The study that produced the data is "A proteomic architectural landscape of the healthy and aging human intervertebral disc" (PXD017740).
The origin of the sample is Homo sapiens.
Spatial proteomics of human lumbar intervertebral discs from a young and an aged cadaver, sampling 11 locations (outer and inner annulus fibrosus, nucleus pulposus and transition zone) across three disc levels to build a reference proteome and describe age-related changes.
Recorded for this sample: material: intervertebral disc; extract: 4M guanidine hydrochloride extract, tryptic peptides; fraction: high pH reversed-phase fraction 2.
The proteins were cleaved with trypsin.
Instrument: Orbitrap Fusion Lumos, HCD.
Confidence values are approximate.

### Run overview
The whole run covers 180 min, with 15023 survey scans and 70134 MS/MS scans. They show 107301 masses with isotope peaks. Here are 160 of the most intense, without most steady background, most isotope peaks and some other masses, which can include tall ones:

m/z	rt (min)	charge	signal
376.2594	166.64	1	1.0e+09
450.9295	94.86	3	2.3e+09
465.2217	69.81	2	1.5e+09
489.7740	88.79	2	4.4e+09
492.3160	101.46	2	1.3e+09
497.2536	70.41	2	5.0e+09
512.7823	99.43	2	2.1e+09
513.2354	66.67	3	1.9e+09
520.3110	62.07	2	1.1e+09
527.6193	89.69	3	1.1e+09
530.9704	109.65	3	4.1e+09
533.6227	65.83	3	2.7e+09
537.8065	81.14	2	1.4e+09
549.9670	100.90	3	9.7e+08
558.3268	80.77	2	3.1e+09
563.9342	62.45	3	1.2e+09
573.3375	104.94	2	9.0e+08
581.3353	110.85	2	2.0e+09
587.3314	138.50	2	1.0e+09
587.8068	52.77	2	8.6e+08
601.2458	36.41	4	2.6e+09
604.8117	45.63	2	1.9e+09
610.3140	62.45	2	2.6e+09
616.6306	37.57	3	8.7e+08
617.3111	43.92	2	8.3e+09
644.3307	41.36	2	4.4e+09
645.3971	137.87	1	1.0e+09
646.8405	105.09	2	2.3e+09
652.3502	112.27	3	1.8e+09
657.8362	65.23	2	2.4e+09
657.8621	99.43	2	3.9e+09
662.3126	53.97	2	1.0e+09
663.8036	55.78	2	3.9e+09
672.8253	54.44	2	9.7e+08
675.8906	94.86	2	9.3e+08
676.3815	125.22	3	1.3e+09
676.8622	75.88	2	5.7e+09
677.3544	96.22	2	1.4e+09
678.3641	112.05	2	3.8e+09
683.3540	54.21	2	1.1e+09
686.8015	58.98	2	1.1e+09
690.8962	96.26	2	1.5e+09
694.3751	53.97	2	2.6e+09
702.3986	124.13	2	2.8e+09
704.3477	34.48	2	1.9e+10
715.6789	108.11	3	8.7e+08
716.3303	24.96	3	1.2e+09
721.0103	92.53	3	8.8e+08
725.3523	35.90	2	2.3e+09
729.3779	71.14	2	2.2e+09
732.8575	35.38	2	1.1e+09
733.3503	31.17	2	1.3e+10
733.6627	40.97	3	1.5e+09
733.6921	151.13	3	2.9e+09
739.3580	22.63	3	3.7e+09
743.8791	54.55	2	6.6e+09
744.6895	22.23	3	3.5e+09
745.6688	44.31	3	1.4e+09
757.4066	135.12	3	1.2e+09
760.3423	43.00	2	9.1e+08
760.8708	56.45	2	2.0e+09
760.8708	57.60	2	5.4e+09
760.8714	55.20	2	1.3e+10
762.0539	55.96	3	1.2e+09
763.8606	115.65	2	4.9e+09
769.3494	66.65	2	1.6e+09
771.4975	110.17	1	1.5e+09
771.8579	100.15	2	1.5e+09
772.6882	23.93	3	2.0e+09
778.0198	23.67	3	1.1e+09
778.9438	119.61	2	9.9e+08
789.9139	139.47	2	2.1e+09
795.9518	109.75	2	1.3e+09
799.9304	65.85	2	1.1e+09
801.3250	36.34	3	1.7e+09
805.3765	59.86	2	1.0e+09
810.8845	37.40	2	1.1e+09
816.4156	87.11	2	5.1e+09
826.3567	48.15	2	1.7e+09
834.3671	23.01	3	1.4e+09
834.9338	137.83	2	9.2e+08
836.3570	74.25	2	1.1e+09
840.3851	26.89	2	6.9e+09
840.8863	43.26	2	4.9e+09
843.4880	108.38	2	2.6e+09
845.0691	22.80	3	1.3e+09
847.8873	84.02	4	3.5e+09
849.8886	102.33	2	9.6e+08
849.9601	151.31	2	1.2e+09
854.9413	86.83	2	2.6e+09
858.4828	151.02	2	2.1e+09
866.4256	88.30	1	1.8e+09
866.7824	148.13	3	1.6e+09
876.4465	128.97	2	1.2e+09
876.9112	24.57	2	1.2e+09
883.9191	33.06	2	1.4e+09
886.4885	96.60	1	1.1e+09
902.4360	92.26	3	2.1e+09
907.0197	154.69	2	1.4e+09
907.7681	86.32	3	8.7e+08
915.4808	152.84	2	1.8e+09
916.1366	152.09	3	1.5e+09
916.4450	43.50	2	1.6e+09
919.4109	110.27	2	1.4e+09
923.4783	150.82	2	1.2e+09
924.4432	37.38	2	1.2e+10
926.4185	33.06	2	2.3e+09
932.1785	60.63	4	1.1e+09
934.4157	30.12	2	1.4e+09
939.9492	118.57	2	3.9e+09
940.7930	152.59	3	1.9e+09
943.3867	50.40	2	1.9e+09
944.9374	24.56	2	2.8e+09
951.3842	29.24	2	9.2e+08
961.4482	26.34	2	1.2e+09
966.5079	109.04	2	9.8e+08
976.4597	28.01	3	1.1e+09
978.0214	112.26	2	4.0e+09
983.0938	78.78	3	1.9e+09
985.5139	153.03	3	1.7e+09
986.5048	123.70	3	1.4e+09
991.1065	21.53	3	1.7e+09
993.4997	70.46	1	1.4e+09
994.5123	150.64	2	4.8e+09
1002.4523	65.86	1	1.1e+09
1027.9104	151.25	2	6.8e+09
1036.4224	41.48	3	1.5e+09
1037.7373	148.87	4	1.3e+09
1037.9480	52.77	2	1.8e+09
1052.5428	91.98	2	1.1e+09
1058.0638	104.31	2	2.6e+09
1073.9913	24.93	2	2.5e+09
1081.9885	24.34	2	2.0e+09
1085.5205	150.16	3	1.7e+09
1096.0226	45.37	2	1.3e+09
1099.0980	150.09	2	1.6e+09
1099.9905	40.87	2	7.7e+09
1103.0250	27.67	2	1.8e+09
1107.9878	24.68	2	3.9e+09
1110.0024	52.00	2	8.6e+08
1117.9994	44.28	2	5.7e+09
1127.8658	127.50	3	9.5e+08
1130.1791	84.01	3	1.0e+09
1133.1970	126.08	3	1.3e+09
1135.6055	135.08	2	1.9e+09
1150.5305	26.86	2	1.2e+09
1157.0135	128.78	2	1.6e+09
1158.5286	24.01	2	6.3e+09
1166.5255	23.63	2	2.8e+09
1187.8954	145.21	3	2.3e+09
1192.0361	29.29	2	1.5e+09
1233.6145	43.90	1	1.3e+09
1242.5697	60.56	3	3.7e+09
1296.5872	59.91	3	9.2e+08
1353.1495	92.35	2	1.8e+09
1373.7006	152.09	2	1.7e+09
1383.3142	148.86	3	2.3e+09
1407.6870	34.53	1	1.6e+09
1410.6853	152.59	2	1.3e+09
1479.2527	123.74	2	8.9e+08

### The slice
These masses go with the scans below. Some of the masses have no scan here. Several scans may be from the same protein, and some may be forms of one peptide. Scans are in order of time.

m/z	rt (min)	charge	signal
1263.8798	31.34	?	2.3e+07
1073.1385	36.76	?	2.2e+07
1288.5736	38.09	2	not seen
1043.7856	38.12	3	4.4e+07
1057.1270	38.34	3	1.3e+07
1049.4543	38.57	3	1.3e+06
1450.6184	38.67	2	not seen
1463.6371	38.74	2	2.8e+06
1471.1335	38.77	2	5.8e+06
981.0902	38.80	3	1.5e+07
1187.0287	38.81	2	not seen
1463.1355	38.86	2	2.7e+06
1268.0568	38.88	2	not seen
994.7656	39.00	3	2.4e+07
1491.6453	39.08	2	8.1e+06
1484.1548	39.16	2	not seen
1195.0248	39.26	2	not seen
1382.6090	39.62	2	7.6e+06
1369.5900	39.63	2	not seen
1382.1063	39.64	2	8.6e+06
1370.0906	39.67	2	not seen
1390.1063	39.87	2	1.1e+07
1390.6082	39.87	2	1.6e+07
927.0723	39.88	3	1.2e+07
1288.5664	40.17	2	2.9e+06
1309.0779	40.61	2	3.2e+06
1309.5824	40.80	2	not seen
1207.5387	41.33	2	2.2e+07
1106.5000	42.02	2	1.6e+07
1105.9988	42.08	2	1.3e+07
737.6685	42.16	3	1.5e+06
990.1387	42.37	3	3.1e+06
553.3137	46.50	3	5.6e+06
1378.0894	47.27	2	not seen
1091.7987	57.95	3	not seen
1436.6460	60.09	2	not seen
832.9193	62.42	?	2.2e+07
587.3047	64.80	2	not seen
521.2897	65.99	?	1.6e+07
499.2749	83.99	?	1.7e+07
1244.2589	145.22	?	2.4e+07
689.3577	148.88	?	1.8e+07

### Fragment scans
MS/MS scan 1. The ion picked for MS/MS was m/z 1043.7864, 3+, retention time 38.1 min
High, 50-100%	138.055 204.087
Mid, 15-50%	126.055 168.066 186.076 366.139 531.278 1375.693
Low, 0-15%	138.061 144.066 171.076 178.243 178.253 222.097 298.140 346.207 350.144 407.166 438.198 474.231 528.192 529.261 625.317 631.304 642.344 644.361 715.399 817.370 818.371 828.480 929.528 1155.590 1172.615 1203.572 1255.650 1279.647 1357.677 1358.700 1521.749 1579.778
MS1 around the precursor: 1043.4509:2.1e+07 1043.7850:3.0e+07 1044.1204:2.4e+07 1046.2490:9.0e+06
Peak identities:
531.278 y5
644.361 y6
715.399 y7
828.480 y8
929.528 y9
529.261 b5
642.344 b6
625.317 b6-NH3
138.055 HexNAc fragment oxonium
144.066 HexNAc fragment oxonium
168.066 HexNAc-2H2O oxonium
186.076 HexNAc-H2O oxonium
204.087 HexNAc oxonium
366.139 HexHexNAc oxonium
528.192 Hex2HexNAc oxonium
1172.615 Y0
1375.693 Y1
1521.749 Y1+Fuc
298.140 int PAE
Top hit: NETLALPAESK carrying about 1956 Da of N-glycan of unsettled composition, taking the precursor as the M+1 isotope peak
Match probability: 90%
Protein: Target of Nesh-SH3 (ABI3BP, Q7Z7G0)

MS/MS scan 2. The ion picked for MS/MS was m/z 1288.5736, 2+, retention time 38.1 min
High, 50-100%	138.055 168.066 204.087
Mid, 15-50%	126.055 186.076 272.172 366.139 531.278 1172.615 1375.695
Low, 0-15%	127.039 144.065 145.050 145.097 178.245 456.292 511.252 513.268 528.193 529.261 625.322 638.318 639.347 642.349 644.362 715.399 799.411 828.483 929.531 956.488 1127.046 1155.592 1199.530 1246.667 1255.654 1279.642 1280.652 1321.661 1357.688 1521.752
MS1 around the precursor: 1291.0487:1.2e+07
Peak identities:
531.278 y5
644.362 y6
715.399 y7
828.483 y8
929.531 y9
529.261 b5
642.349 b6
513.268 y5-H2O
511.252 b5-H2O
625.322 b6-NH3
138.055 HexNAc fragment oxonium
144.065 HexNAc fragment oxonium
168.066 HexNAc-2H2O oxonium
186.076 HexNAc-H2O oxonium
204.087 HexNAc oxonium
366.139 HexHexNAc oxonium
528.193 Hex2HexNAc oxonium
1172.615 Y0
1375.695 Y1
1521.752 Y1+Fuc
Top hit: N[Glycan:HexNAc3Hex4Fuc1]ETLALPAESK
Match probability: 90%
Protein: Target of Nesh-SH3 (ABI3BP, Q7Z7G0)

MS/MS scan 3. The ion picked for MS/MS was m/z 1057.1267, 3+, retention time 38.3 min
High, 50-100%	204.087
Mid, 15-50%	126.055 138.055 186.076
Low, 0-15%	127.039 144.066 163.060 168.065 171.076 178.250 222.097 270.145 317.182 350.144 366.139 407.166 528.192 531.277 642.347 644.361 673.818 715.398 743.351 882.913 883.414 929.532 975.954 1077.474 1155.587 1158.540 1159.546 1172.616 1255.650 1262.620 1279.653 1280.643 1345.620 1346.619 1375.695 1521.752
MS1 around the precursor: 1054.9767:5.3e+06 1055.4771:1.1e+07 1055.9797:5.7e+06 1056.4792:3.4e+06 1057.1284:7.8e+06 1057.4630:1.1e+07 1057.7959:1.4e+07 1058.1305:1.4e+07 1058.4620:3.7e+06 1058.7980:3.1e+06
Peak identities:
531.277 y5
644.361 y6
715.398 y7
929.532 y9
642.347 b6
138.055 HexNAc fragment oxonium
144.066 HexNAc fragment oxonium
168.065 HexNAc-2H2O oxonium
186.076 HexNAc-H2O oxonium
204.087 HexNAc oxonium
366.139 HexHexNAc oxonium
528.192 Hex2HexNAc oxonium
1172.616 Y0
1375.695 Y1
1521.752 Y1+Fuc
Top hit: NETLALPAESK with an N-glycan of about 1997 Da, composition not settled
Match probability: 90%
Protein: Target of Nesh-SH3 (ABI3BP, Q7Z7G0)

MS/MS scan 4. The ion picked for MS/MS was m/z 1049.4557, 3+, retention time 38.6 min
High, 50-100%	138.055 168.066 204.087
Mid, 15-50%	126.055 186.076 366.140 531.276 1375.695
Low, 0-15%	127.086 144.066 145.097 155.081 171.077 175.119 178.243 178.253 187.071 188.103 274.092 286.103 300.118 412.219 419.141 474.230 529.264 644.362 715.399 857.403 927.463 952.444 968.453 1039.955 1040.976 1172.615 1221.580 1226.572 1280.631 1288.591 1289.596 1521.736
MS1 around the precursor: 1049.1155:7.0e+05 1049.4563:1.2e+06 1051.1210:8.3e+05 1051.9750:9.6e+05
Peak identities:
531.276 y5
644.362 y6
715.399 y7
529.264 b5
138.055 HexNAc fragment oxonium
144.066 HexNAc fragment oxonium
168.066 HexNAc-2H2O oxonium
186.076 HexNAc-H2O oxonium
204.087 HexNAc oxonium
366.140 HexHexNAc oxonium
1172.615 Y0
1375.695 Y1
1521.736 Y1+Fuc
Top hit: NETLALPAESK, glycosylated (about 1972 Da of glycan, composition uncertain), taking the precursor as the M+2 isotope peak
Match probability: 90%
Protein: Target of Nesh-SH3 (ABI3BP, Q7Z7G0)

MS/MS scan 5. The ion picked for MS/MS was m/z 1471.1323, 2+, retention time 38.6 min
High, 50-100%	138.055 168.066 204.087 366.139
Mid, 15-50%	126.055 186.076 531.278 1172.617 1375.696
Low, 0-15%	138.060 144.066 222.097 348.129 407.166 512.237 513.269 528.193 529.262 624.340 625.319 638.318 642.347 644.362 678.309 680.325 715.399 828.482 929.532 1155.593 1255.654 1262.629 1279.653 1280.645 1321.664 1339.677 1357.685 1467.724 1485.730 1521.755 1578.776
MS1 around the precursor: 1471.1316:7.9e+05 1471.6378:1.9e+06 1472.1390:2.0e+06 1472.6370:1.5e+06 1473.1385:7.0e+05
Peak identities:
531.278 y5
644.362 y6
715.399 y7
828.482 y8
929.532 y9
529.262 b5
642.347 b6
513.269 y5-H2O
512.237 b5-NH3
624.340 b6-H2O
625.319 b6-NH3
138.055 HexNAc fragment oxonium
144.066 HexNAc fragment oxonium
168.066 HexNAc-2H2O oxonium
186.076 HexNAc-H2O oxonium
204.087 HexNAc oxonium
366.139 HexHexNAc oxonium
528.193 Hex2HexNAc oxonium
1172.617 Y0
1375.696 Y1
1521.755 Y1+Fuc
1578.776 Y2
Top hit: N[Glycan:HexNAc4Hex5Fuc1]ETLALPAESK
Match probability: 90%
Protein: Target of Nesh-SH3 (ABI3BP, Q7Z7G0)

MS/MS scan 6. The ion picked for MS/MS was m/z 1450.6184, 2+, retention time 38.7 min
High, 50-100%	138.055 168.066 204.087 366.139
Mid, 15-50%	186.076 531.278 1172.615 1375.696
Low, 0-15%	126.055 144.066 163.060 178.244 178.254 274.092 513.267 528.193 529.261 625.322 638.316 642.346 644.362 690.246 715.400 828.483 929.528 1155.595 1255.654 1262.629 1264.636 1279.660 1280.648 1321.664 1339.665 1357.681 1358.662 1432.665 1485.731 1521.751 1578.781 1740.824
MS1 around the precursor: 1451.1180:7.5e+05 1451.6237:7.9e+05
Peak identities:
531.278 y5
644.362 y6
715.400 y7
828.483 y8
929.528 y9
529.261 b5
642.346 b6
513.267 y5-H2O
625.322 b6-NH3
138.055 HexNAc fragment oxonium
144.066 HexNAc fragment oxonium
168.066 HexNAc-2H2O oxonium
186.076 HexNAc-H2O oxonium
204.087 HexNAc oxonium
366.139 HexHexNAc oxonium
528.193 Hex2HexNAc oxonium
1172.615 Y0
1375.696 Y1
1521.751 Y1+Fuc
1578.781 Y2
1740.824 Y3
Top hit: N[Glycan:HexNAc3Hex6Fuc1]ETLALPAESK
Match probability: 90%
Protein: Target of Nesh-SH3 (ABI3BP, Q7Z7G0)

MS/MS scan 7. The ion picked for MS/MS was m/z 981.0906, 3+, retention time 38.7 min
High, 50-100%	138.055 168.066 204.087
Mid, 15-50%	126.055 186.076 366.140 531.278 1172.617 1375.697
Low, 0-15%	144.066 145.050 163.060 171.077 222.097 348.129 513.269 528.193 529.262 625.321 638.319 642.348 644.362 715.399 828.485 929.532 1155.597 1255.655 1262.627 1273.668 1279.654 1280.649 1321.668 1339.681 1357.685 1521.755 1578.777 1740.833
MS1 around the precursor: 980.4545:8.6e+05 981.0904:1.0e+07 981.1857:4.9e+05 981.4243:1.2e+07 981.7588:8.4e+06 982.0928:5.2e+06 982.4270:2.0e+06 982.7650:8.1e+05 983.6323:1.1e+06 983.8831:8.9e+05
Peak identities:
531.278 y5
644.362 y6
715.399 y7
828.485 y8
929.532 y9
529.262 b5
642.348 b6
513.269 y5-H2O
625.321 b6-NH3
138.055 HexNAc fragment oxonium
144.066 HexNAc fragment oxonium
168.066 HexNAc-2H2O oxonium
186.076 HexNAc-H2O oxonium
204.087 HexNAc oxonium
366.140 HexHexNAc oxonium
528.193 Hex2HexNAc oxonium
1172.617 Y0
1375.697 Y1
1521.755 Y1+Fuc
1578.777 Y2
1740.833 Y3
Top hit: N[Glycan:HexNAc4Hex5Fuc1]ETLALPAESK
Match probability: 90%
Protein: Target of Nesh-SH3 (ABI3BP, Q7Z7G0)

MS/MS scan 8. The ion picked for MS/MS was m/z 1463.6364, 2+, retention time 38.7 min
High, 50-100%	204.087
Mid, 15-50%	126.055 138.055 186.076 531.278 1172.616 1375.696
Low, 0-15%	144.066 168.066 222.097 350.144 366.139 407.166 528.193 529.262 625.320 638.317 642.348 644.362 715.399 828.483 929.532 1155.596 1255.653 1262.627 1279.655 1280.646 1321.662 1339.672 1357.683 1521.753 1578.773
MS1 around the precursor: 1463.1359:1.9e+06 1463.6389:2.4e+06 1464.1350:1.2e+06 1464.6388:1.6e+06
Peak identities:
531.278 y5
644.362 y6
715.399 y7
828.483 y8
929.532 y9
529.262 b5
642.348 b6
625.320 b6-NH3
138.055 HexNAc fragment oxonium
144.066 HexNAc fragment oxonium
168.066 HexNAc-2H2O oxonium
186.076 HexNAc-H2O oxonium
204.087 HexNAc oxonium
366.139 HexHexNAc oxonium
528.193 Hex2HexNAc oxonium
1172.616 Y0
1375.696 Y1
1521.753 Y1+Fuc
1578.773 Y2
Top hit: NETLALPAESK with an N-glycan of about 1753 Da, composition not settled, taking the precursor as the M+1 isotope peak
Match probability: 90%
Protein: Target of Nesh-SH3 (ABI3BP, Q7Z7G0)

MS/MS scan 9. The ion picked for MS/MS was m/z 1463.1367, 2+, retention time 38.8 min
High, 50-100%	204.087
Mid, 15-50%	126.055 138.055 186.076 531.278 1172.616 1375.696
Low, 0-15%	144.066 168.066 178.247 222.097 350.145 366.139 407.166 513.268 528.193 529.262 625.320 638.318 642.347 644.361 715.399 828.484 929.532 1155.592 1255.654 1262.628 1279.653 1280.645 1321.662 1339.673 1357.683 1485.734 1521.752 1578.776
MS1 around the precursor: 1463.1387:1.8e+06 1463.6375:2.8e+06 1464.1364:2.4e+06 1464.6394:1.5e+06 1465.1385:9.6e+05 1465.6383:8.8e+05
Peak identities:
531.278 y5
644.361 y6
715.399 y7
828.484 y8
929.532 y9
529.262 b5
642.347 b6
513.268 y5-H2O
625.320 b6-NH3
138.055 HexNAc fragment oxonium
144.066 HexNAc fragment oxonium
168.066 HexNAc-2H2O oxonium
186.076 HexNAc-H2O oxonium
204.087 HexNAc oxonium
366.139 HexHexNAc oxonium
528.193 Hex2HexNAc oxonium
1172.616 Y0
1375.696 Y1
1521.752 Y1+Fuc
1578.776 Y2
Top hit: NETLALPAESK with an N-glycan of about 1753 Da, composition not settled
Match probability: 90%
Protein: Target of Nesh-SH3 (ABI3BP, Q7Z7G0)

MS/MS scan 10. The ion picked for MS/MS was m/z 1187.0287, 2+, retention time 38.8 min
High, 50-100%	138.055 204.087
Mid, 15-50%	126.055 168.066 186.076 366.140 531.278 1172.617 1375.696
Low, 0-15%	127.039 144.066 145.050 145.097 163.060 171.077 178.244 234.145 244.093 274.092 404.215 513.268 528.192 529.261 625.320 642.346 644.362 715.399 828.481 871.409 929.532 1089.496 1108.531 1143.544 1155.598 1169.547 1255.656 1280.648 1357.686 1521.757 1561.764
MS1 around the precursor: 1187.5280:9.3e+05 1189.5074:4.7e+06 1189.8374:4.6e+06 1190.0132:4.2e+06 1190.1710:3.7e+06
Peak identities:
234.145 y2
531.278 y5
644.362 y6
715.399 y7
828.481 y8
929.532 y9
244.093 b2
529.261 b5
642.346 b6
513.268 y5-H2O
625.320 b6-NH3
138.055 HexNAc fragment oxonium
144.066 HexNAc fragment oxonium
168.066 HexNAc-2H2O oxonium
186.076 HexNAc-H2O oxonium
204.087 HexNAc oxonium
366.140 HexHexNAc oxonium
528.192 Hex2HexNAc oxonium
1172.617 Y0
1375.696 Y1
1521.757 Y1+Fuc
Top hit: NETLALPAESK plus an N-glycan near 1200 Da; its composition is open
Match probability: 90%
Protein: Target of Nesh-SH3 (ABI3BP, Q7Z7G0)

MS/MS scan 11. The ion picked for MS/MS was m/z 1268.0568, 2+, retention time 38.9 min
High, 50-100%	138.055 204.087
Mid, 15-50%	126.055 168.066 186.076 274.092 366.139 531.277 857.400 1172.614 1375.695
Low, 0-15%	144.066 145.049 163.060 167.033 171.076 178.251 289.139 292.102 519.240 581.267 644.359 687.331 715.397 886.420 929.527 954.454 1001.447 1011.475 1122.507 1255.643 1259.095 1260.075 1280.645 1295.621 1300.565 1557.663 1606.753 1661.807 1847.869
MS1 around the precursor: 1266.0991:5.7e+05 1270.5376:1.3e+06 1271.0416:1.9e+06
Peak identities:
531.277 y5
644.359 y6
715.397 y7
929.527 y9
138.055 HexNAc fragment oxonium
144.066 HexNAc fragment oxonium
168.066 HexNAc-2H2O oxonium
186.076 HexNAc-H2O oxonium
204.087 HexNAc oxonium
366.139 HexHexNAc oxonium
1172.614 Y0
1375.695 Y1
Top hit: NETLALPAESK, glycosylated (about 1362 Da of glycan, composition uncertain)
Match probability: 90%
Protein: Target of Nesh-SH3 (ABI3BP, Q7Z7G0)

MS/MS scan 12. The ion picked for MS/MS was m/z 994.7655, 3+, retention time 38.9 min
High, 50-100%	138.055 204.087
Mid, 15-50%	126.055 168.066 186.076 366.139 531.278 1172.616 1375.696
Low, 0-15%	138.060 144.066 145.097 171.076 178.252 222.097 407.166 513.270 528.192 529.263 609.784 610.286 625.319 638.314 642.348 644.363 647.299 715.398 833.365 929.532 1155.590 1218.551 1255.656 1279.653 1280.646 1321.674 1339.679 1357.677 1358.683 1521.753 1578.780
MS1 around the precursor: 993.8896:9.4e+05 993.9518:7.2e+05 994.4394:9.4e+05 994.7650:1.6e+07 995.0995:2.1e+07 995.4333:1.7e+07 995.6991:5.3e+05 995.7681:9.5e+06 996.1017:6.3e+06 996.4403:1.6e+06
Peak identities:
531.278 y5
644.363 y6
715.398 y7
929.532 y9
529.263 b5
642.348 b6
513.270 y5-H2O
625.319 b6-NH3
138.055 HexNAc fragment oxonium
144.066 HexNAc fragment oxonium
168.066 HexNAc-2H2O oxonium
186.076 HexNAc-H2O oxonium
204.087 HexNAc oxonium
366.139 HexHexNAc oxonium
528.192 Hex2HexNAc oxonium
1172.616 Y0
1375.696 Y1
1521.753 Y1+Fuc
1578.780 Y2
Top hit: N[Glycan:HexNAc5Hex4Fuc1]ETLALPAESK
Match probability: 90%
Protein: Target of Nesh-SH3 (ABI3BP, Q7Z7G0)

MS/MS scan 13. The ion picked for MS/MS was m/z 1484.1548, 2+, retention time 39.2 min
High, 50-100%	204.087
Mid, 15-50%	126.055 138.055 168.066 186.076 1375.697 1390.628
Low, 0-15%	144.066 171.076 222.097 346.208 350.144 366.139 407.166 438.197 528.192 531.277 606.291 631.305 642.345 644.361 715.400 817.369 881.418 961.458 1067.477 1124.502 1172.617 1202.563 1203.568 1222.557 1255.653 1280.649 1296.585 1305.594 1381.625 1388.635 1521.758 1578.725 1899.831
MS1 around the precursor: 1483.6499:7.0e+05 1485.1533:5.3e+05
Peak identities:
531.277 y5
644.361 y6
715.400 y7
642.345 b6
138.055 HexNAc fragment oxonium
144.066 HexNAc fragment oxonium
168.066 HexNAc-2H2O oxonium
186.076 HexNAc-H2O oxonium
204.087 HexNAc oxonium
366.139 HexHexNAc oxonium
528.192 Hex2HexNAc oxonium
1172.617 Y0
1375.697 Y1
1521.758 Y1+Fuc
Top hit: NETLALPAESK plus an N-glycan near 1794 Da; its composition is open, taking the precursor as the M+1 isotope peak
Match probability: 90%
Protein: Target of Nesh-SH3 (ABI3BP, Q7Z7G0)

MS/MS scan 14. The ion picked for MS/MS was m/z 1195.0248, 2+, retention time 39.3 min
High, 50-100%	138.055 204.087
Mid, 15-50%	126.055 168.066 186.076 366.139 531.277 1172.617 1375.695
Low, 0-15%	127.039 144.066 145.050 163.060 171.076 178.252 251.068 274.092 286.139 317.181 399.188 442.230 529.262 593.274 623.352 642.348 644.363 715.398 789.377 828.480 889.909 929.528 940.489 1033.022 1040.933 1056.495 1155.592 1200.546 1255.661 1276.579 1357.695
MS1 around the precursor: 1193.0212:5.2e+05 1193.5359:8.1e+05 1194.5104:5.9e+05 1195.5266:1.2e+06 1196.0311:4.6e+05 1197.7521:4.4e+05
Peak identities:
531.277 y5
644.363 y6
715.398 y7
828.480 y8
929.528 y9
529.262 b5
642.348 b6
138.055 HexNAc fragment oxonium
144.066 HexNAc fragment oxonium
168.066 HexNAc-2H2O oxonium
186.076 HexNAc-H2O oxonium
204.087 HexNAc oxonium
366.139 HexHexNAc oxonium
1172.617 Y0
1375.695 Y1
Top hit: NETLALPAESK carrying about 1216 Da of N-glycan of unsettled composition
Match probability: 90%
Protein: Target of Nesh-SH3 (ABI3BP, Q7Z7G0)

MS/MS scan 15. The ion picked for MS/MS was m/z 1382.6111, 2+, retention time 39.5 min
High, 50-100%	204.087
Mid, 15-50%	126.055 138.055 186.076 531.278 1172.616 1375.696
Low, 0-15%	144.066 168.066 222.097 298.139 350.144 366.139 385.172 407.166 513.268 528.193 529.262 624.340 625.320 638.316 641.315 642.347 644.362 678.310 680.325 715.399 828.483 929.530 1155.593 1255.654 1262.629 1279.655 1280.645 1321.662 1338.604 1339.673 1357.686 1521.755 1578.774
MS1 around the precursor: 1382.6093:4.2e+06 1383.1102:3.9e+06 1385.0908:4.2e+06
Peak identities:
531.278 y5
644.362 y6
715.399 y7
828.483 y8
929.530 y9
529.262 b5
642.347 b6
513.268 y5-H2O
624.340 b6-H2O
625.320 b6-NH3
138.055 HexNAc fragment oxonium
144.066 HexNAc fragment oxonium
168.066 HexNAc-2H2O oxonium
186.076 HexNAc-H2O oxonium
204.087 HexNAc oxonium
366.139 HexHexNAc oxonium
528.193 Hex2HexNAc oxonium
1172.616 Y0
1375.696 Y1
1521.755 Y1+Fuc
1578.774 Y2
298.139 int PAE
385.172 int PAES
Top hit: NETLALPAESK with an N-glycan of about 1591 Da, composition not settled, taking the precursor as the M+1 isotope peak
Match probability: 90%
Protein: Target of Nesh-SH3 (ABI3BP, Q7Z7G0)

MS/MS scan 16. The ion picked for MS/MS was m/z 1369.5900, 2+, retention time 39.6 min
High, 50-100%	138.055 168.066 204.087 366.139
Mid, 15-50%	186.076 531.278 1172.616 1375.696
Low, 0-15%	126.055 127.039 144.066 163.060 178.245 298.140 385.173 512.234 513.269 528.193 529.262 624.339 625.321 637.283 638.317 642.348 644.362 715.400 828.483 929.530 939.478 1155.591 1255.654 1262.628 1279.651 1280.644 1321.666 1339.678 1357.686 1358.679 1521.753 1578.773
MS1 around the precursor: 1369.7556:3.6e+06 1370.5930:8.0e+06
Peak identities:
531.278 y5
644.362 y6
715.400 y7
828.483 y8
929.530 y9
529.262 b5
642.348 b6
939.478 b9
513.269 y5-H2O
512.234 b5-NH3
624.339 b6-H2O
625.321 b6-NH3
138.055 HexNAc fragment oxonium
144.066 HexNAc fragment oxonium
168.066 HexNAc-2H2O oxonium
186.076 HexNAc-H2O oxonium
204.087 HexNAc oxonium
366.139 HexHexNAc oxonium
528.193 Hex2HexNAc oxonium
1172.616 Y0
1375.696 Y1
1521.753 Y1+Fuc
1578.773 Y2
298.140 int PAE
385.173 int PAES
Top hit: N[Glycan:HexNAc3Hex5Fuc1]ETLALPAESK
Match probability: 90%
Protein: Target of Nesh-SH3 (ABI3BP, Q7Z7G0)

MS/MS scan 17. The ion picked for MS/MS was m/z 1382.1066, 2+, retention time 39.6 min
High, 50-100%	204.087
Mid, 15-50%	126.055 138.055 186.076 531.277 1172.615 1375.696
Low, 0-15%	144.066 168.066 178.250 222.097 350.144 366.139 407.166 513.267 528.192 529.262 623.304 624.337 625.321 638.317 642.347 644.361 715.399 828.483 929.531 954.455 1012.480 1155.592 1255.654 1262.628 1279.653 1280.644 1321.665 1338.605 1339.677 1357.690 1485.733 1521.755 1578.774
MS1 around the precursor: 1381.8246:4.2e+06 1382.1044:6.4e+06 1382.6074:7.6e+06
Peak identities:
531.277 y5
644.361 y6
715.399 y7
828.483 y8
929.531 y9
529.262 b5
642.347 b6
513.267 y5-H2O
624.337 b6-H2O
625.321 b6-NH3
138.055 HexNAc fragment oxonium
144.066 HexNAc fragment oxonium
168.066 HexNAc-2H2O oxonium
186.076 HexNAc-H2O oxonium
204.087 HexNAc oxonium
366.139 HexHexNAc oxonium
528.192 Hex2HexNAc oxonium
1172.615 Y0
1375.696 Y1
1521.755 Y1+Fuc
1578.774 Y2
Top hit: NETLALPAESK with an N-glycan of about 1591 Da, composition not settled
Match probability: 90%
Protein: Target of Nesh-SH3 (ABI3BP, Q7Z7G0)

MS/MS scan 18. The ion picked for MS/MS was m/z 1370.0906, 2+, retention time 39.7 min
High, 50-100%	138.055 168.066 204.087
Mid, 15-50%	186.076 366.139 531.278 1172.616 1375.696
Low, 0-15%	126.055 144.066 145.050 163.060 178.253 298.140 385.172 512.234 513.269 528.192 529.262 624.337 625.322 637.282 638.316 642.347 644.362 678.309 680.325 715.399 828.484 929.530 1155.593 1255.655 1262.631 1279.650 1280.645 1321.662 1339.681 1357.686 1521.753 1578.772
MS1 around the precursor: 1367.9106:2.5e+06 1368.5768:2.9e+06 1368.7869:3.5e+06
Peak identities:
531.278 y5
644.362 y6
715.399 y7
828.484 y8
929.530 y9
529.262 b5
642.347 b6
513.269 y5-H2O
512.234 b5-NH3
624.337 b6-H2O
625.322 b6-NH3
138.055 HexNAc fragment oxonium
144.066 HexNAc fragment oxonium
168.066 HexNAc-2H2O oxonium
186.076 HexNAc-H2O oxonium
204.087 HexNAc oxonium
366.139 HexHexNAc oxonium
528.192 Hex2HexNAc oxonium
1172.616 Y0
1375.696 Y1
1521.753 Y1+Fuc
1578.772 Y2
298.140 int PAE
385.172 int PAES
Top hit: N[Glycan:HexNAc3Hex5Fuc1]ETLALPAESK as its M+1 isotope
Match probability: 90%
Protein: Target of Nesh-SH3 (ABI3BP, Q7Z7G0)

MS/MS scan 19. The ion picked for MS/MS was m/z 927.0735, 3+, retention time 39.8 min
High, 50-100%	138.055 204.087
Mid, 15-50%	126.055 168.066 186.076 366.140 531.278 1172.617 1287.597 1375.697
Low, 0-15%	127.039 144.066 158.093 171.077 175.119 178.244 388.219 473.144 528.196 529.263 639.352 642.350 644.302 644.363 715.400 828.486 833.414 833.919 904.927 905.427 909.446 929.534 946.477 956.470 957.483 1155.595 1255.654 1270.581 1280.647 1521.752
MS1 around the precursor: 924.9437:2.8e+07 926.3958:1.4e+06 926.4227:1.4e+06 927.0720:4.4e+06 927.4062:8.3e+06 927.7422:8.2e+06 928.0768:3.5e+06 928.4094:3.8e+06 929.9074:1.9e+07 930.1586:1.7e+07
Peak identities:
531.278 y5
644.363 y6
715.400 y7
828.486 y8
929.534 y9
529.263 b5
642.350 b6
138.055 HexNAc fragment oxonium
144.066 HexNAc fragment oxonium
168.066 HexNAc-2H2O oxonium
186.076 HexNAc-H2O oxonium
204.087 HexNAc oxonium
366.140 HexHexNAc oxonium
528.196 Hex2HexNAc oxonium
1172.617 Y0
1375.697 Y1
1521.752 Y1+Fuc
Top hit: N[Glycan:HexNAc4Hex4Fuc1]ETLALPAESK
Match probability: 90%
Protein: Target of Nesh-SH3 (ABI3BP, Q7Z7G0)

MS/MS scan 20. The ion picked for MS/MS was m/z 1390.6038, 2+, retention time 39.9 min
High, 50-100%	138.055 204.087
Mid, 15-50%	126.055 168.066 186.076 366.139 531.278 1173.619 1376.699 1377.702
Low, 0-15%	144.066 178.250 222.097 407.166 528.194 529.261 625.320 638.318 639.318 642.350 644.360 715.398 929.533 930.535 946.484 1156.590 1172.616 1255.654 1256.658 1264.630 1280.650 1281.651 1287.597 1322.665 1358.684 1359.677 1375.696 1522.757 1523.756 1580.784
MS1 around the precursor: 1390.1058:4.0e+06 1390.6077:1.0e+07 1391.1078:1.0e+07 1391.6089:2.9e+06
Peak identities:
531.278 y5
644.360 y6
715.398 y7
929.533 y9
529.261 b5
642.350 b6
625.320 b6-NH3
138.055 HexNAc fragment oxonium
144.066 HexNAc fragment oxonium
168.066 HexNAc-2H2O oxonium
186.076 HexNAc-H2O oxonium
204.087 HexNAc oxonium
366.139 HexHexNAc oxonium
528.194 Hex2HexNAc oxonium
1172.616 Y0
1375.696 Y1
930.535 y9 M+1
1173.619 Y0 M+1
1376.699 Y1 M+1
1377.702 Y1 M+2
Top hit: N[Glycan:HexNAc4Hex4Fuc1]ETLALPAESK as its M+1 isotope
Match probability: 90%
Protein: Target of Nesh-SH3 (ABI3BP, Q7Z7G0)

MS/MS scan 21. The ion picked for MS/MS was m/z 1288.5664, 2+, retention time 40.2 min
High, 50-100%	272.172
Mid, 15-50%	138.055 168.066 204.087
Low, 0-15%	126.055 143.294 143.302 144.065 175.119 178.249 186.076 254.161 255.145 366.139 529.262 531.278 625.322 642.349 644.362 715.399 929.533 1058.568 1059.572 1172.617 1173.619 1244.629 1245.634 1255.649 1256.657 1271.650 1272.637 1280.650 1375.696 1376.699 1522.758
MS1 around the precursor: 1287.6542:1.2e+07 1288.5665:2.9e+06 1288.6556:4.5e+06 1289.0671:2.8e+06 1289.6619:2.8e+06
Peak identities:
531.278 y5
644.362 y6
715.399 y7
929.533 y9
1058.568 y10
529.262 b5
642.349 b6
625.322 b6-NH3
138.055 HexNAc fragment oxonium
144.065 HexNAc fragment oxonium
168.066 HexNAc-2H2O oxonium
186.076 HexNAc-H2O oxonium
204.087 HexNAc oxonium
366.139 HexHexNAc oxonium
1172.617 Y0
1375.696 Y1
1059.572 y10 M+1
1173.619 Y0 M+1
1376.699 Y1 M+1
Top hit: NETLALPAESK, glycosylated (about 1404 Da of glycan, composition uncertain)
Match probability: 90%
Protein: Target of Nesh-SH3 (ABI3BP, Q7Z7G0)

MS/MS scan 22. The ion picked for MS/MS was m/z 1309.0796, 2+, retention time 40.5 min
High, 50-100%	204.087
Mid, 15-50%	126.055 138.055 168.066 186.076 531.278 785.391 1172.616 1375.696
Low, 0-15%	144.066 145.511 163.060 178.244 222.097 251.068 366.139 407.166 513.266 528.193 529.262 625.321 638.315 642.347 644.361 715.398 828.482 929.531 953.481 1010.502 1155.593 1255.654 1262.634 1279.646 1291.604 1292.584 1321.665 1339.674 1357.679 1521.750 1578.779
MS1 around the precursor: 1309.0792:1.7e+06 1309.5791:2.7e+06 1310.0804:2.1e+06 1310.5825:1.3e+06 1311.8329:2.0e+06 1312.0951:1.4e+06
Peak identities:
531.278 y5
644.361 y6
715.398 y7
828.482 y8
929.531 y9
529.262 b5
642.347 b6
513.266 y5-H2O
625.321 b6-NH3
138.055 HexNAc fragment oxonium
144.066 HexNAc fragment oxonium
168.066 HexNAc-2H2O oxonium
186.076 HexNAc-H2O oxonium
204.087 HexNAc oxonium
366.139 HexHexNAc oxonium
528.193 Hex2HexNAc oxonium
1172.616 Y0
1375.696 Y1
1521.750 Y1+Fuc
1578.779 Y2
Top hit: N[Glycan:HexNAc4Hex3Fuc1]ETLALPAESK
Match probability: 90%
Protein: Target of Nesh-SH3 (ABI3BP, Q7Z7G0)

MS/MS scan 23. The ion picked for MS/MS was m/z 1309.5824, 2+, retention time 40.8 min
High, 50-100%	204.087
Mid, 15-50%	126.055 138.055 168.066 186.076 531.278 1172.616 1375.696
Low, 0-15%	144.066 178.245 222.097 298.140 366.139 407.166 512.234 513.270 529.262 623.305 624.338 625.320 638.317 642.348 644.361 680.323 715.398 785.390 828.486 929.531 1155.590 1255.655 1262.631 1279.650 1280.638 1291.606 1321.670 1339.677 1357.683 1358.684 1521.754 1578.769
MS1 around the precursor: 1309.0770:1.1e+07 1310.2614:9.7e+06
Peak identities:
531.278 y5
644.361 y6
715.398 y7
828.486 y8
929.531 y9
529.262 b5
642.348 b6
513.270 y5-H2O
512.234 b5-NH3
624.338 b6-H2O
625.320 b6-NH3
138.055 HexNAc fragment oxonium
144.066 HexNAc fragment oxonium
168.066 HexNAc-2H2O oxonium
186.076 HexNAc-H2O oxonium
204.087 HexNAc oxonium
366.139 HexHexNAc oxonium
1172.616 Y0
1375.696 Y1
1521.754 Y1+Fuc
1578.769 Y2
298.140 int PAE
Top hit: N[Glycan:HexNAc4Hex3Fuc1]ETLALPAESK as its M+1 isotope
Match probability: 90%
Protein: Target of Nesh-SH3 (ABI3BP, Q7Z7G0)

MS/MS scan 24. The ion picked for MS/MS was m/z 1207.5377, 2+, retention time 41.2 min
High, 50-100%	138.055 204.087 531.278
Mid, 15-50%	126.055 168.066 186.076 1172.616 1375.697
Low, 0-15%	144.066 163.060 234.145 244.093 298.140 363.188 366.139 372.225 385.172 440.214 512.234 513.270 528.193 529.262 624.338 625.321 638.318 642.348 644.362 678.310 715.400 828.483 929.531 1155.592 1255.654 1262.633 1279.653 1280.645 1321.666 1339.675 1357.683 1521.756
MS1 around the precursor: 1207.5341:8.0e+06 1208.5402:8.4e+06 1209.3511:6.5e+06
Peak identities:
234.145 y2
363.188 y3
531.278 y5
644.362 y6
715.400 y7
828.483 y8
929.531 y9
244.093 b2
529.262 b5
642.348 b6
513.270 y5-H2O
440.214 b4-H2O
512.234 b5-NH3
624.338 b6-H2O
625.321 b6-NH3
138.055 HexNAc fragment oxonium
144.066 HexNAc fragment oxonium
168.066 HexNAc-2H2O oxonium
186.076 HexNAc-H2O oxonium
204.087 HexNAc oxonium
366.139 HexHexNAc oxonium
528.193 Hex2HexNAc oxonium
1172.616 Y0
1375.697 Y1
1521.756 Y1+Fuc
298.140 int PAE
385.172 int PAES
Top hit: N[Glycan:HexNAc3Hex3Fuc1]ETLALPAESK
Match probability: 90%
Protein: Target of Nesh-SH3 (ABI3BP, Q7Z7G0)

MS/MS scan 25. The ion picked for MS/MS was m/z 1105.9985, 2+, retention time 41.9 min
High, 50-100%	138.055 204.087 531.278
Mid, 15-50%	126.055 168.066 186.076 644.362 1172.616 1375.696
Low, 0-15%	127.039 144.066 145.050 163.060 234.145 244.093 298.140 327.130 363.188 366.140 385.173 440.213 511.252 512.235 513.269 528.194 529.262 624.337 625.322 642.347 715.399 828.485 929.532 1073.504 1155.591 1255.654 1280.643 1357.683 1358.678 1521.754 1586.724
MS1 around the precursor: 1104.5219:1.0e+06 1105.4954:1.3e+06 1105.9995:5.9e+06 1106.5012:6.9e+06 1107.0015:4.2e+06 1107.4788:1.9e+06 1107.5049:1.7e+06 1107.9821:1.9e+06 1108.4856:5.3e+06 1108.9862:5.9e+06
Peak identities:
234.145 y2
363.188 y3
531.278 y5
644.362 y6
715.399 y7
828.485 y8
929.532 y9
244.093 b2
529.262 b5
642.347 b6
513.269 y5-H2O
327.130 b3-H2O
440.213 b4-H2O
511.252 b5-H2O
512.235 b5-NH3
624.337 b6-H2O
625.322 b6-NH3
138.055 HexNAc fragment oxonium
144.066 HexNAc fragment oxonium
168.066 HexNAc-2H2O oxonium
186.076 HexNAc-H2O oxonium
204.087 HexNAc oxonium
366.140 HexHexNAc oxonium
528.194 Hex2HexNAc oxonium
1172.616 Y0
1375.696 Y1
1521.754 Y1+Fuc
298.140 int PAE
385.173 int PAES
Top hit: N[Glycan:HexNAc2Hex3Fuc1]ETLALPAESK
Match probability: 90%
Protein: Target of Nesh-SH3 (ABI3BP, Q7Z7G0)

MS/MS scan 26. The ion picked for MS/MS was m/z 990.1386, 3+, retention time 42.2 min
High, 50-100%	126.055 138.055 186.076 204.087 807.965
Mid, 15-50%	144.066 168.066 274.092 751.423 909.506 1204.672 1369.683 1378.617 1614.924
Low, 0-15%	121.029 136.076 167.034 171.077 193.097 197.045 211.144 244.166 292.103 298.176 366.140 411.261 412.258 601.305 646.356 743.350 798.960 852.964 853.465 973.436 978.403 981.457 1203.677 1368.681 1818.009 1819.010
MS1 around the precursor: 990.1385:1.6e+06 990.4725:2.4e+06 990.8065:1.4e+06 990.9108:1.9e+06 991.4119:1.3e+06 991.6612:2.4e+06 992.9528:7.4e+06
Peak identities:
244.166 y2
412.258 y4
1204.672 y11
646.356 y12 2+
751.423 y14 2+
211.144 b2
411.261 b4
1203.677 b11
298.176 y3-NH3
138.055 HexNAc fragment oxonium
144.066 HexNAc fragment oxonium
168.066 HexNAc-2H2O oxonium
186.076 HexNAc-H2O oxonium
204.087 HexNAc oxonium
274.092 NeuAc-H2O oxonium
292.103 NeuAc oxonium
366.140 HexHexNAc oxonium
807.965 Y0 2+
909.506 Y1 2+
1614.924 Y0
1818.009 Y1
1819.010 Y1 M+1
Top hit: IPLSPEVTHTKPAPK + O-linked sugar of composition HexNAc3Hex1NeuAc2 (+1353.482 Da) (site open)
Match probability: 90%
Protein: Target of Nesh-SH3 (ABI3BP, Q7Z7G0)

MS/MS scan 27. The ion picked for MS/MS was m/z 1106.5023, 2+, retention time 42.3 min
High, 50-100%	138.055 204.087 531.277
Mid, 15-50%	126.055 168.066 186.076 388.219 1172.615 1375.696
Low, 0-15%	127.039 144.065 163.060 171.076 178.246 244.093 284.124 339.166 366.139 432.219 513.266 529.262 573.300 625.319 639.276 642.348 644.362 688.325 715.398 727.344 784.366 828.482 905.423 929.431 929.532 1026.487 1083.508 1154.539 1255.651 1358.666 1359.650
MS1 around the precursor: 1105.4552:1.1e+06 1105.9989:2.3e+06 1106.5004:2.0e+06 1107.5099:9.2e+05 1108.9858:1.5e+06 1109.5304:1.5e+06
Peak identities:
531.277 y5
644.362 y6
715.398 y7
828.482 y8
929.532 y9
244.093 b2
529.262 b5
642.348 b6
513.266 y5-H2O
625.319 b6-NH3
138.055 HexNAc fragment oxonium
144.065 HexNAc fragment oxonium
168.066 HexNAc-2H2O oxonium
186.076 HexNAc-H2O oxonium
204.087 HexNAc oxonium
366.139 HexHexNAc oxonium
1172.615 Y0
1375.696 Y1
Top hit: N[Glycan:HexNAc2Hex3Fuc1]ETLALPAESK as its M+1 isotope
Match probability: 90%
Protein: Target of Nesh-SH3 (ABI3BP, Q7Z7G0)

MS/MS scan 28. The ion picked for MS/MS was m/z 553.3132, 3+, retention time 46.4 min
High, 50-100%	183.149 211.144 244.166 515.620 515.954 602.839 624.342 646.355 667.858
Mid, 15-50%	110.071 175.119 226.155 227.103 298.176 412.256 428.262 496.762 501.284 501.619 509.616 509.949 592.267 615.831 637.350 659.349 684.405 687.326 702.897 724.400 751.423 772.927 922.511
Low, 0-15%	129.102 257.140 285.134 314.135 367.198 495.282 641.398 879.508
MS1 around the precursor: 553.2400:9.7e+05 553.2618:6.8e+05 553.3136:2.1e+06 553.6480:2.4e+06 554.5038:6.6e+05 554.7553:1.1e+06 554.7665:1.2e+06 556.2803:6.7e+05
Peak identities:
244.166 y2
412.256 y4
684.405 y6
922.511 y8
624.342 y11 2+
667.858 y12 2+
724.400 y13 2+
772.927 y14 2+
515.620 y14 3+
211.144 b2
129.102 y1-H2O
226.155 y2-H2O
298.176 y3-NH3
615.831 y11-NH3 2+
659.349 y12-NH3 2+
183.149 a2
227.103 int PE
314.135 int SPE
110.071 immonium H
515.954 y14 3+ M+1
Top hit: IPLSPEVTHTK[Carbamyl]PAPK
Match probability: 80%
Runners-up: another sequence or form (20%)
Protein: Target of Nesh-SH3 (ABI3BP, Q7Z7G0), if the peptide is right

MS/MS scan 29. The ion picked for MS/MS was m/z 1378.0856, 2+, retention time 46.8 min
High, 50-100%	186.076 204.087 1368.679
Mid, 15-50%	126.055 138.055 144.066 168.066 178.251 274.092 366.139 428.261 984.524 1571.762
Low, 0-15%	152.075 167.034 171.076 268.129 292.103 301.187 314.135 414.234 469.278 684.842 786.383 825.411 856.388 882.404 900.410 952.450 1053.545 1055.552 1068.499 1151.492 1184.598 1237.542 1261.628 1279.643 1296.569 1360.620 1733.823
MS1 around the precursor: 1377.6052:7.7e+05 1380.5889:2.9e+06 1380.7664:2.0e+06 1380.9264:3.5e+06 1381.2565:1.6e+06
Peak identities: no ion series assigned
Top hit: unassigned

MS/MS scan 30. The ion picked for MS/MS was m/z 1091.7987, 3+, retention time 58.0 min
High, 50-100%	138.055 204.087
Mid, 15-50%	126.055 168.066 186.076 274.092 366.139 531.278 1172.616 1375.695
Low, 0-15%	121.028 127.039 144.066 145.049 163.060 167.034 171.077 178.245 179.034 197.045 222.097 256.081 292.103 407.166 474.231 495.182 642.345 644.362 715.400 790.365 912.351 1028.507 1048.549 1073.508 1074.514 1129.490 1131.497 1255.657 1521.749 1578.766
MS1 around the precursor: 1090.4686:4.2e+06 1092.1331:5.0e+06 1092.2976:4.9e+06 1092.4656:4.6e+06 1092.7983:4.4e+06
Peak identities:
531.278 y5
644.362 y6
715.400 y7
642.345 b6
138.055 HexNAc fragment oxonium
144.066 HexNAc fragment oxonium
168.066 HexNAc-2H2O oxonium
186.076 HexNAc-H2O oxonium
204.087 HexNAc oxonium
274.092 NeuAc-H2O oxonium
292.103 NeuAc oxonium
366.139 HexHexNAc oxonium
1172.616 Y0
1375.695 Y1
1521.749 Y1+Fuc
1578.766 Y2
Top hit: N[Glycan:HexNAc5Hex4Fuc1NeuAc1]ETLALPAESK
Match probability: 90%
Protein: Target of Nesh-SH3 (ABI3BP, Q7Z7G0)

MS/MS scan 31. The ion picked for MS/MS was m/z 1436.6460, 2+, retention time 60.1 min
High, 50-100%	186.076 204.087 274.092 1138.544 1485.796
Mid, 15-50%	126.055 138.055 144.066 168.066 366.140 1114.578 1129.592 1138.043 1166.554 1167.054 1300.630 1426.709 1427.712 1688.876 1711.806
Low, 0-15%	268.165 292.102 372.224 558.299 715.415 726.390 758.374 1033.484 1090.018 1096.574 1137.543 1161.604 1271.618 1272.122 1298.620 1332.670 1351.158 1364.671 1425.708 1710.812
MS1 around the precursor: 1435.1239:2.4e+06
Peak identities: no ion series assigned
Top hit: unidentified

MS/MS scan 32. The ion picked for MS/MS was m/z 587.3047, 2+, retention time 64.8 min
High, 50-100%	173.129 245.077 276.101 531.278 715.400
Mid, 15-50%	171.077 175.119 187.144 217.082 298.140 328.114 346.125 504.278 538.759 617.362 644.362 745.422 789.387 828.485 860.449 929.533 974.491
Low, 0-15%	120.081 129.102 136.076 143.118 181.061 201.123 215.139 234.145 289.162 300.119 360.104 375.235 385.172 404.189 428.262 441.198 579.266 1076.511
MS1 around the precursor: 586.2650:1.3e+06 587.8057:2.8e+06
Peak identities:
234.145 y2
531.278 y5
644.362 y6
715.400 y7
828.485 y8
929.533 y9
245.077 b2
346.125 b3
129.102 y1-H2O
328.114 b3-H2O
441.198 b4-H2O
217.082 a2
187.144 int TL-CO
215.139 int TL
298.140 int PAE
385.172 int PAES
Top hit: N[Deamidated]ETLALPAESK
Match probability: 98%
Protein: Target of Nesh-SH3 (ABI3BP, Q7Z7G0)

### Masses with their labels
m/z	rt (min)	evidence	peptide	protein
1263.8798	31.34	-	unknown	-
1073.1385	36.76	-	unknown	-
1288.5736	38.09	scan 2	N[Glycan:HexNAc3Hex4Fuc1]ETLALPAESK	ABI3BP
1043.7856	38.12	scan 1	NETLALPAESK plus an N-glycan near 1956 Da; its composition is open, taking the precursor as the M+1 isotope peak	ABI3BP
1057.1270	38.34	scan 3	NETLALPAESK with an N-glycan of about 1997 Da, composition not settled	ABI3BP
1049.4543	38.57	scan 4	NETLALPAESK, glycosylated (about 1972 Da of glycan, composition uncertain), taking the precursor as the M+2 isotope peak	ABI3BP
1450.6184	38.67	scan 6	N[Glycan:HexNAc3Hex6Fuc1]ETLALPAESK	ABI3BP
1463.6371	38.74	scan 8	NETLALPAESK plus an N-glycan near 1753 Da; its composition is open, taking the precursor as the M+1 isotope peak	ABI3BP
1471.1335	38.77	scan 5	N[Glycan:HexNAc4Hex5Fuc1]ETLALPAESK	ABI3BP
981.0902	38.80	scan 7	N[Glycan:HexNAc4Hex5Fuc1]ETLALPAESK	ABI3BP
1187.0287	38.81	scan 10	NETLALPAESK with an N-glycan of about 1200 Da, composition not settled	ABI3BP
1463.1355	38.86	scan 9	NETLALPAESK, glycosylated (about 1753 Da of glycan, composition uncertain)	ABI3BP
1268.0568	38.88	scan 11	NETLALPAESK carrying about 1362 Da of N-glycan of unsettled composition	ABI3BP
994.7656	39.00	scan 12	N[Glycan:HexNAc5Hex4Fuc1]ETLALPAESK	ABI3BP
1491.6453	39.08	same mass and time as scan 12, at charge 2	N[Glycan:HexNAc5Hex4Fuc1]ETLALPAESK	ABI3BP
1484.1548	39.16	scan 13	NETLALPAESK, glycosylated (about 1794 Da of glycan, composition uncertain), taking the precursor as the M+1 isotope peak	ABI3BP
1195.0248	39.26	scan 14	NETLALPAESK, glycosylated (about 1216 Da of glycan, composition uncertain)	ABI3BP
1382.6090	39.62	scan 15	NETLALPAESK carrying about 1591 Da of N-glycan of unsettled composition, taking the precursor as the M+1 isotope peak	ABI3BP
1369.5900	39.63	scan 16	N[Glycan:HexNAc3Hex5Fuc1]ETLALPAESK	ABI3BP
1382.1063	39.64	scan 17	NETLALPAESK carrying about 1591 Da of N-glycan of unsettled composition	ABI3BP
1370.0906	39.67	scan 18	N[Glycan:HexNAc3Hex5Fuc1]ETLALPAESK as its M+1 isotope	ABI3BP
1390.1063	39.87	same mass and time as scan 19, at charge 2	N[Glycan:HexNAc4Hex4Fuc1]ETLALPAESK	ABI3BP
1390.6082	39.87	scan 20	N[Glycan:HexNAc4Hex4Fuc1]ETLALPAESK as its M+1 isotope	ABI3BP
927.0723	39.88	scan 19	N[Glycan:HexNAc4Hex4Fuc1]ETLALPAESK	ABI3BP
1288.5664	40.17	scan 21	NETLALPAESK, glycosylated (about 1404 Da of glycan, composition uncertain)	ABI3BP
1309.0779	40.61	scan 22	N[Glycan:HexNAc4Hex3Fuc1]ETLALPAESK	ABI3BP
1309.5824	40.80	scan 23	N[Glycan:HexNAc4Hex3Fuc1]ETLALPAESK as its M+1 isotope	ABI3BP
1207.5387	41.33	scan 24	N[Glycan:HexNAc3Hex3Fuc1]ETLALPAESK	ABI3BP
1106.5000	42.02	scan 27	N[Glycan:HexNAc2Hex3Fuc1]ETLALPAESK as its M+1 isotope	ABI3BP
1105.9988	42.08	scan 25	N[Glycan:HexNAc2Hex3Fuc1]ETLALPAESK	ABI3BP
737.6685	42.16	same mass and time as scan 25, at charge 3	N[Glycan:HexNAc2Hex3Fuc1]ETLALPAESK	ABI3BP
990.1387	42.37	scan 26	IPLSPEVTHTKPAPK and O-linked sugar of composition HexNAc3Hex1NeuAc2 (+1353.482 Da), position not fixed by the fragments	ABI3BP
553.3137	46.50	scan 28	IPLSPEVTHTK[Carbamyl]PAPK (uncertain)	ABI3BP, if the peptide is right
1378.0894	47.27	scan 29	unknown	-
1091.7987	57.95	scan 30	N[Glycan:HexNAc5Hex4Fuc1NeuAc1]ETLALPAESK	ABI3BP
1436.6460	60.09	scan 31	unknown	-
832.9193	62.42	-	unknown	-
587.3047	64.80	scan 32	N[Deamidated]ETLALPAESK	ABI3BP
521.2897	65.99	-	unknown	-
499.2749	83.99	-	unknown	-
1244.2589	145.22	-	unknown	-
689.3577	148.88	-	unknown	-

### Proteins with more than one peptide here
- Scans 1, 2, 3, 4, 5, 6, 7, 8, 9, 10, 11, 12, 13, 14, 15, 16, 17, 18, 19, 20, 21, 22, 23, 24, 25, 26, 27, 30 and 32: 2 peptides of Target of Nesh-SH3 (ABI3BP, Q7Z7G0). These scans cover residues 306-316 and 514-528 of its 1068 residues. Scan 28 may belong here too.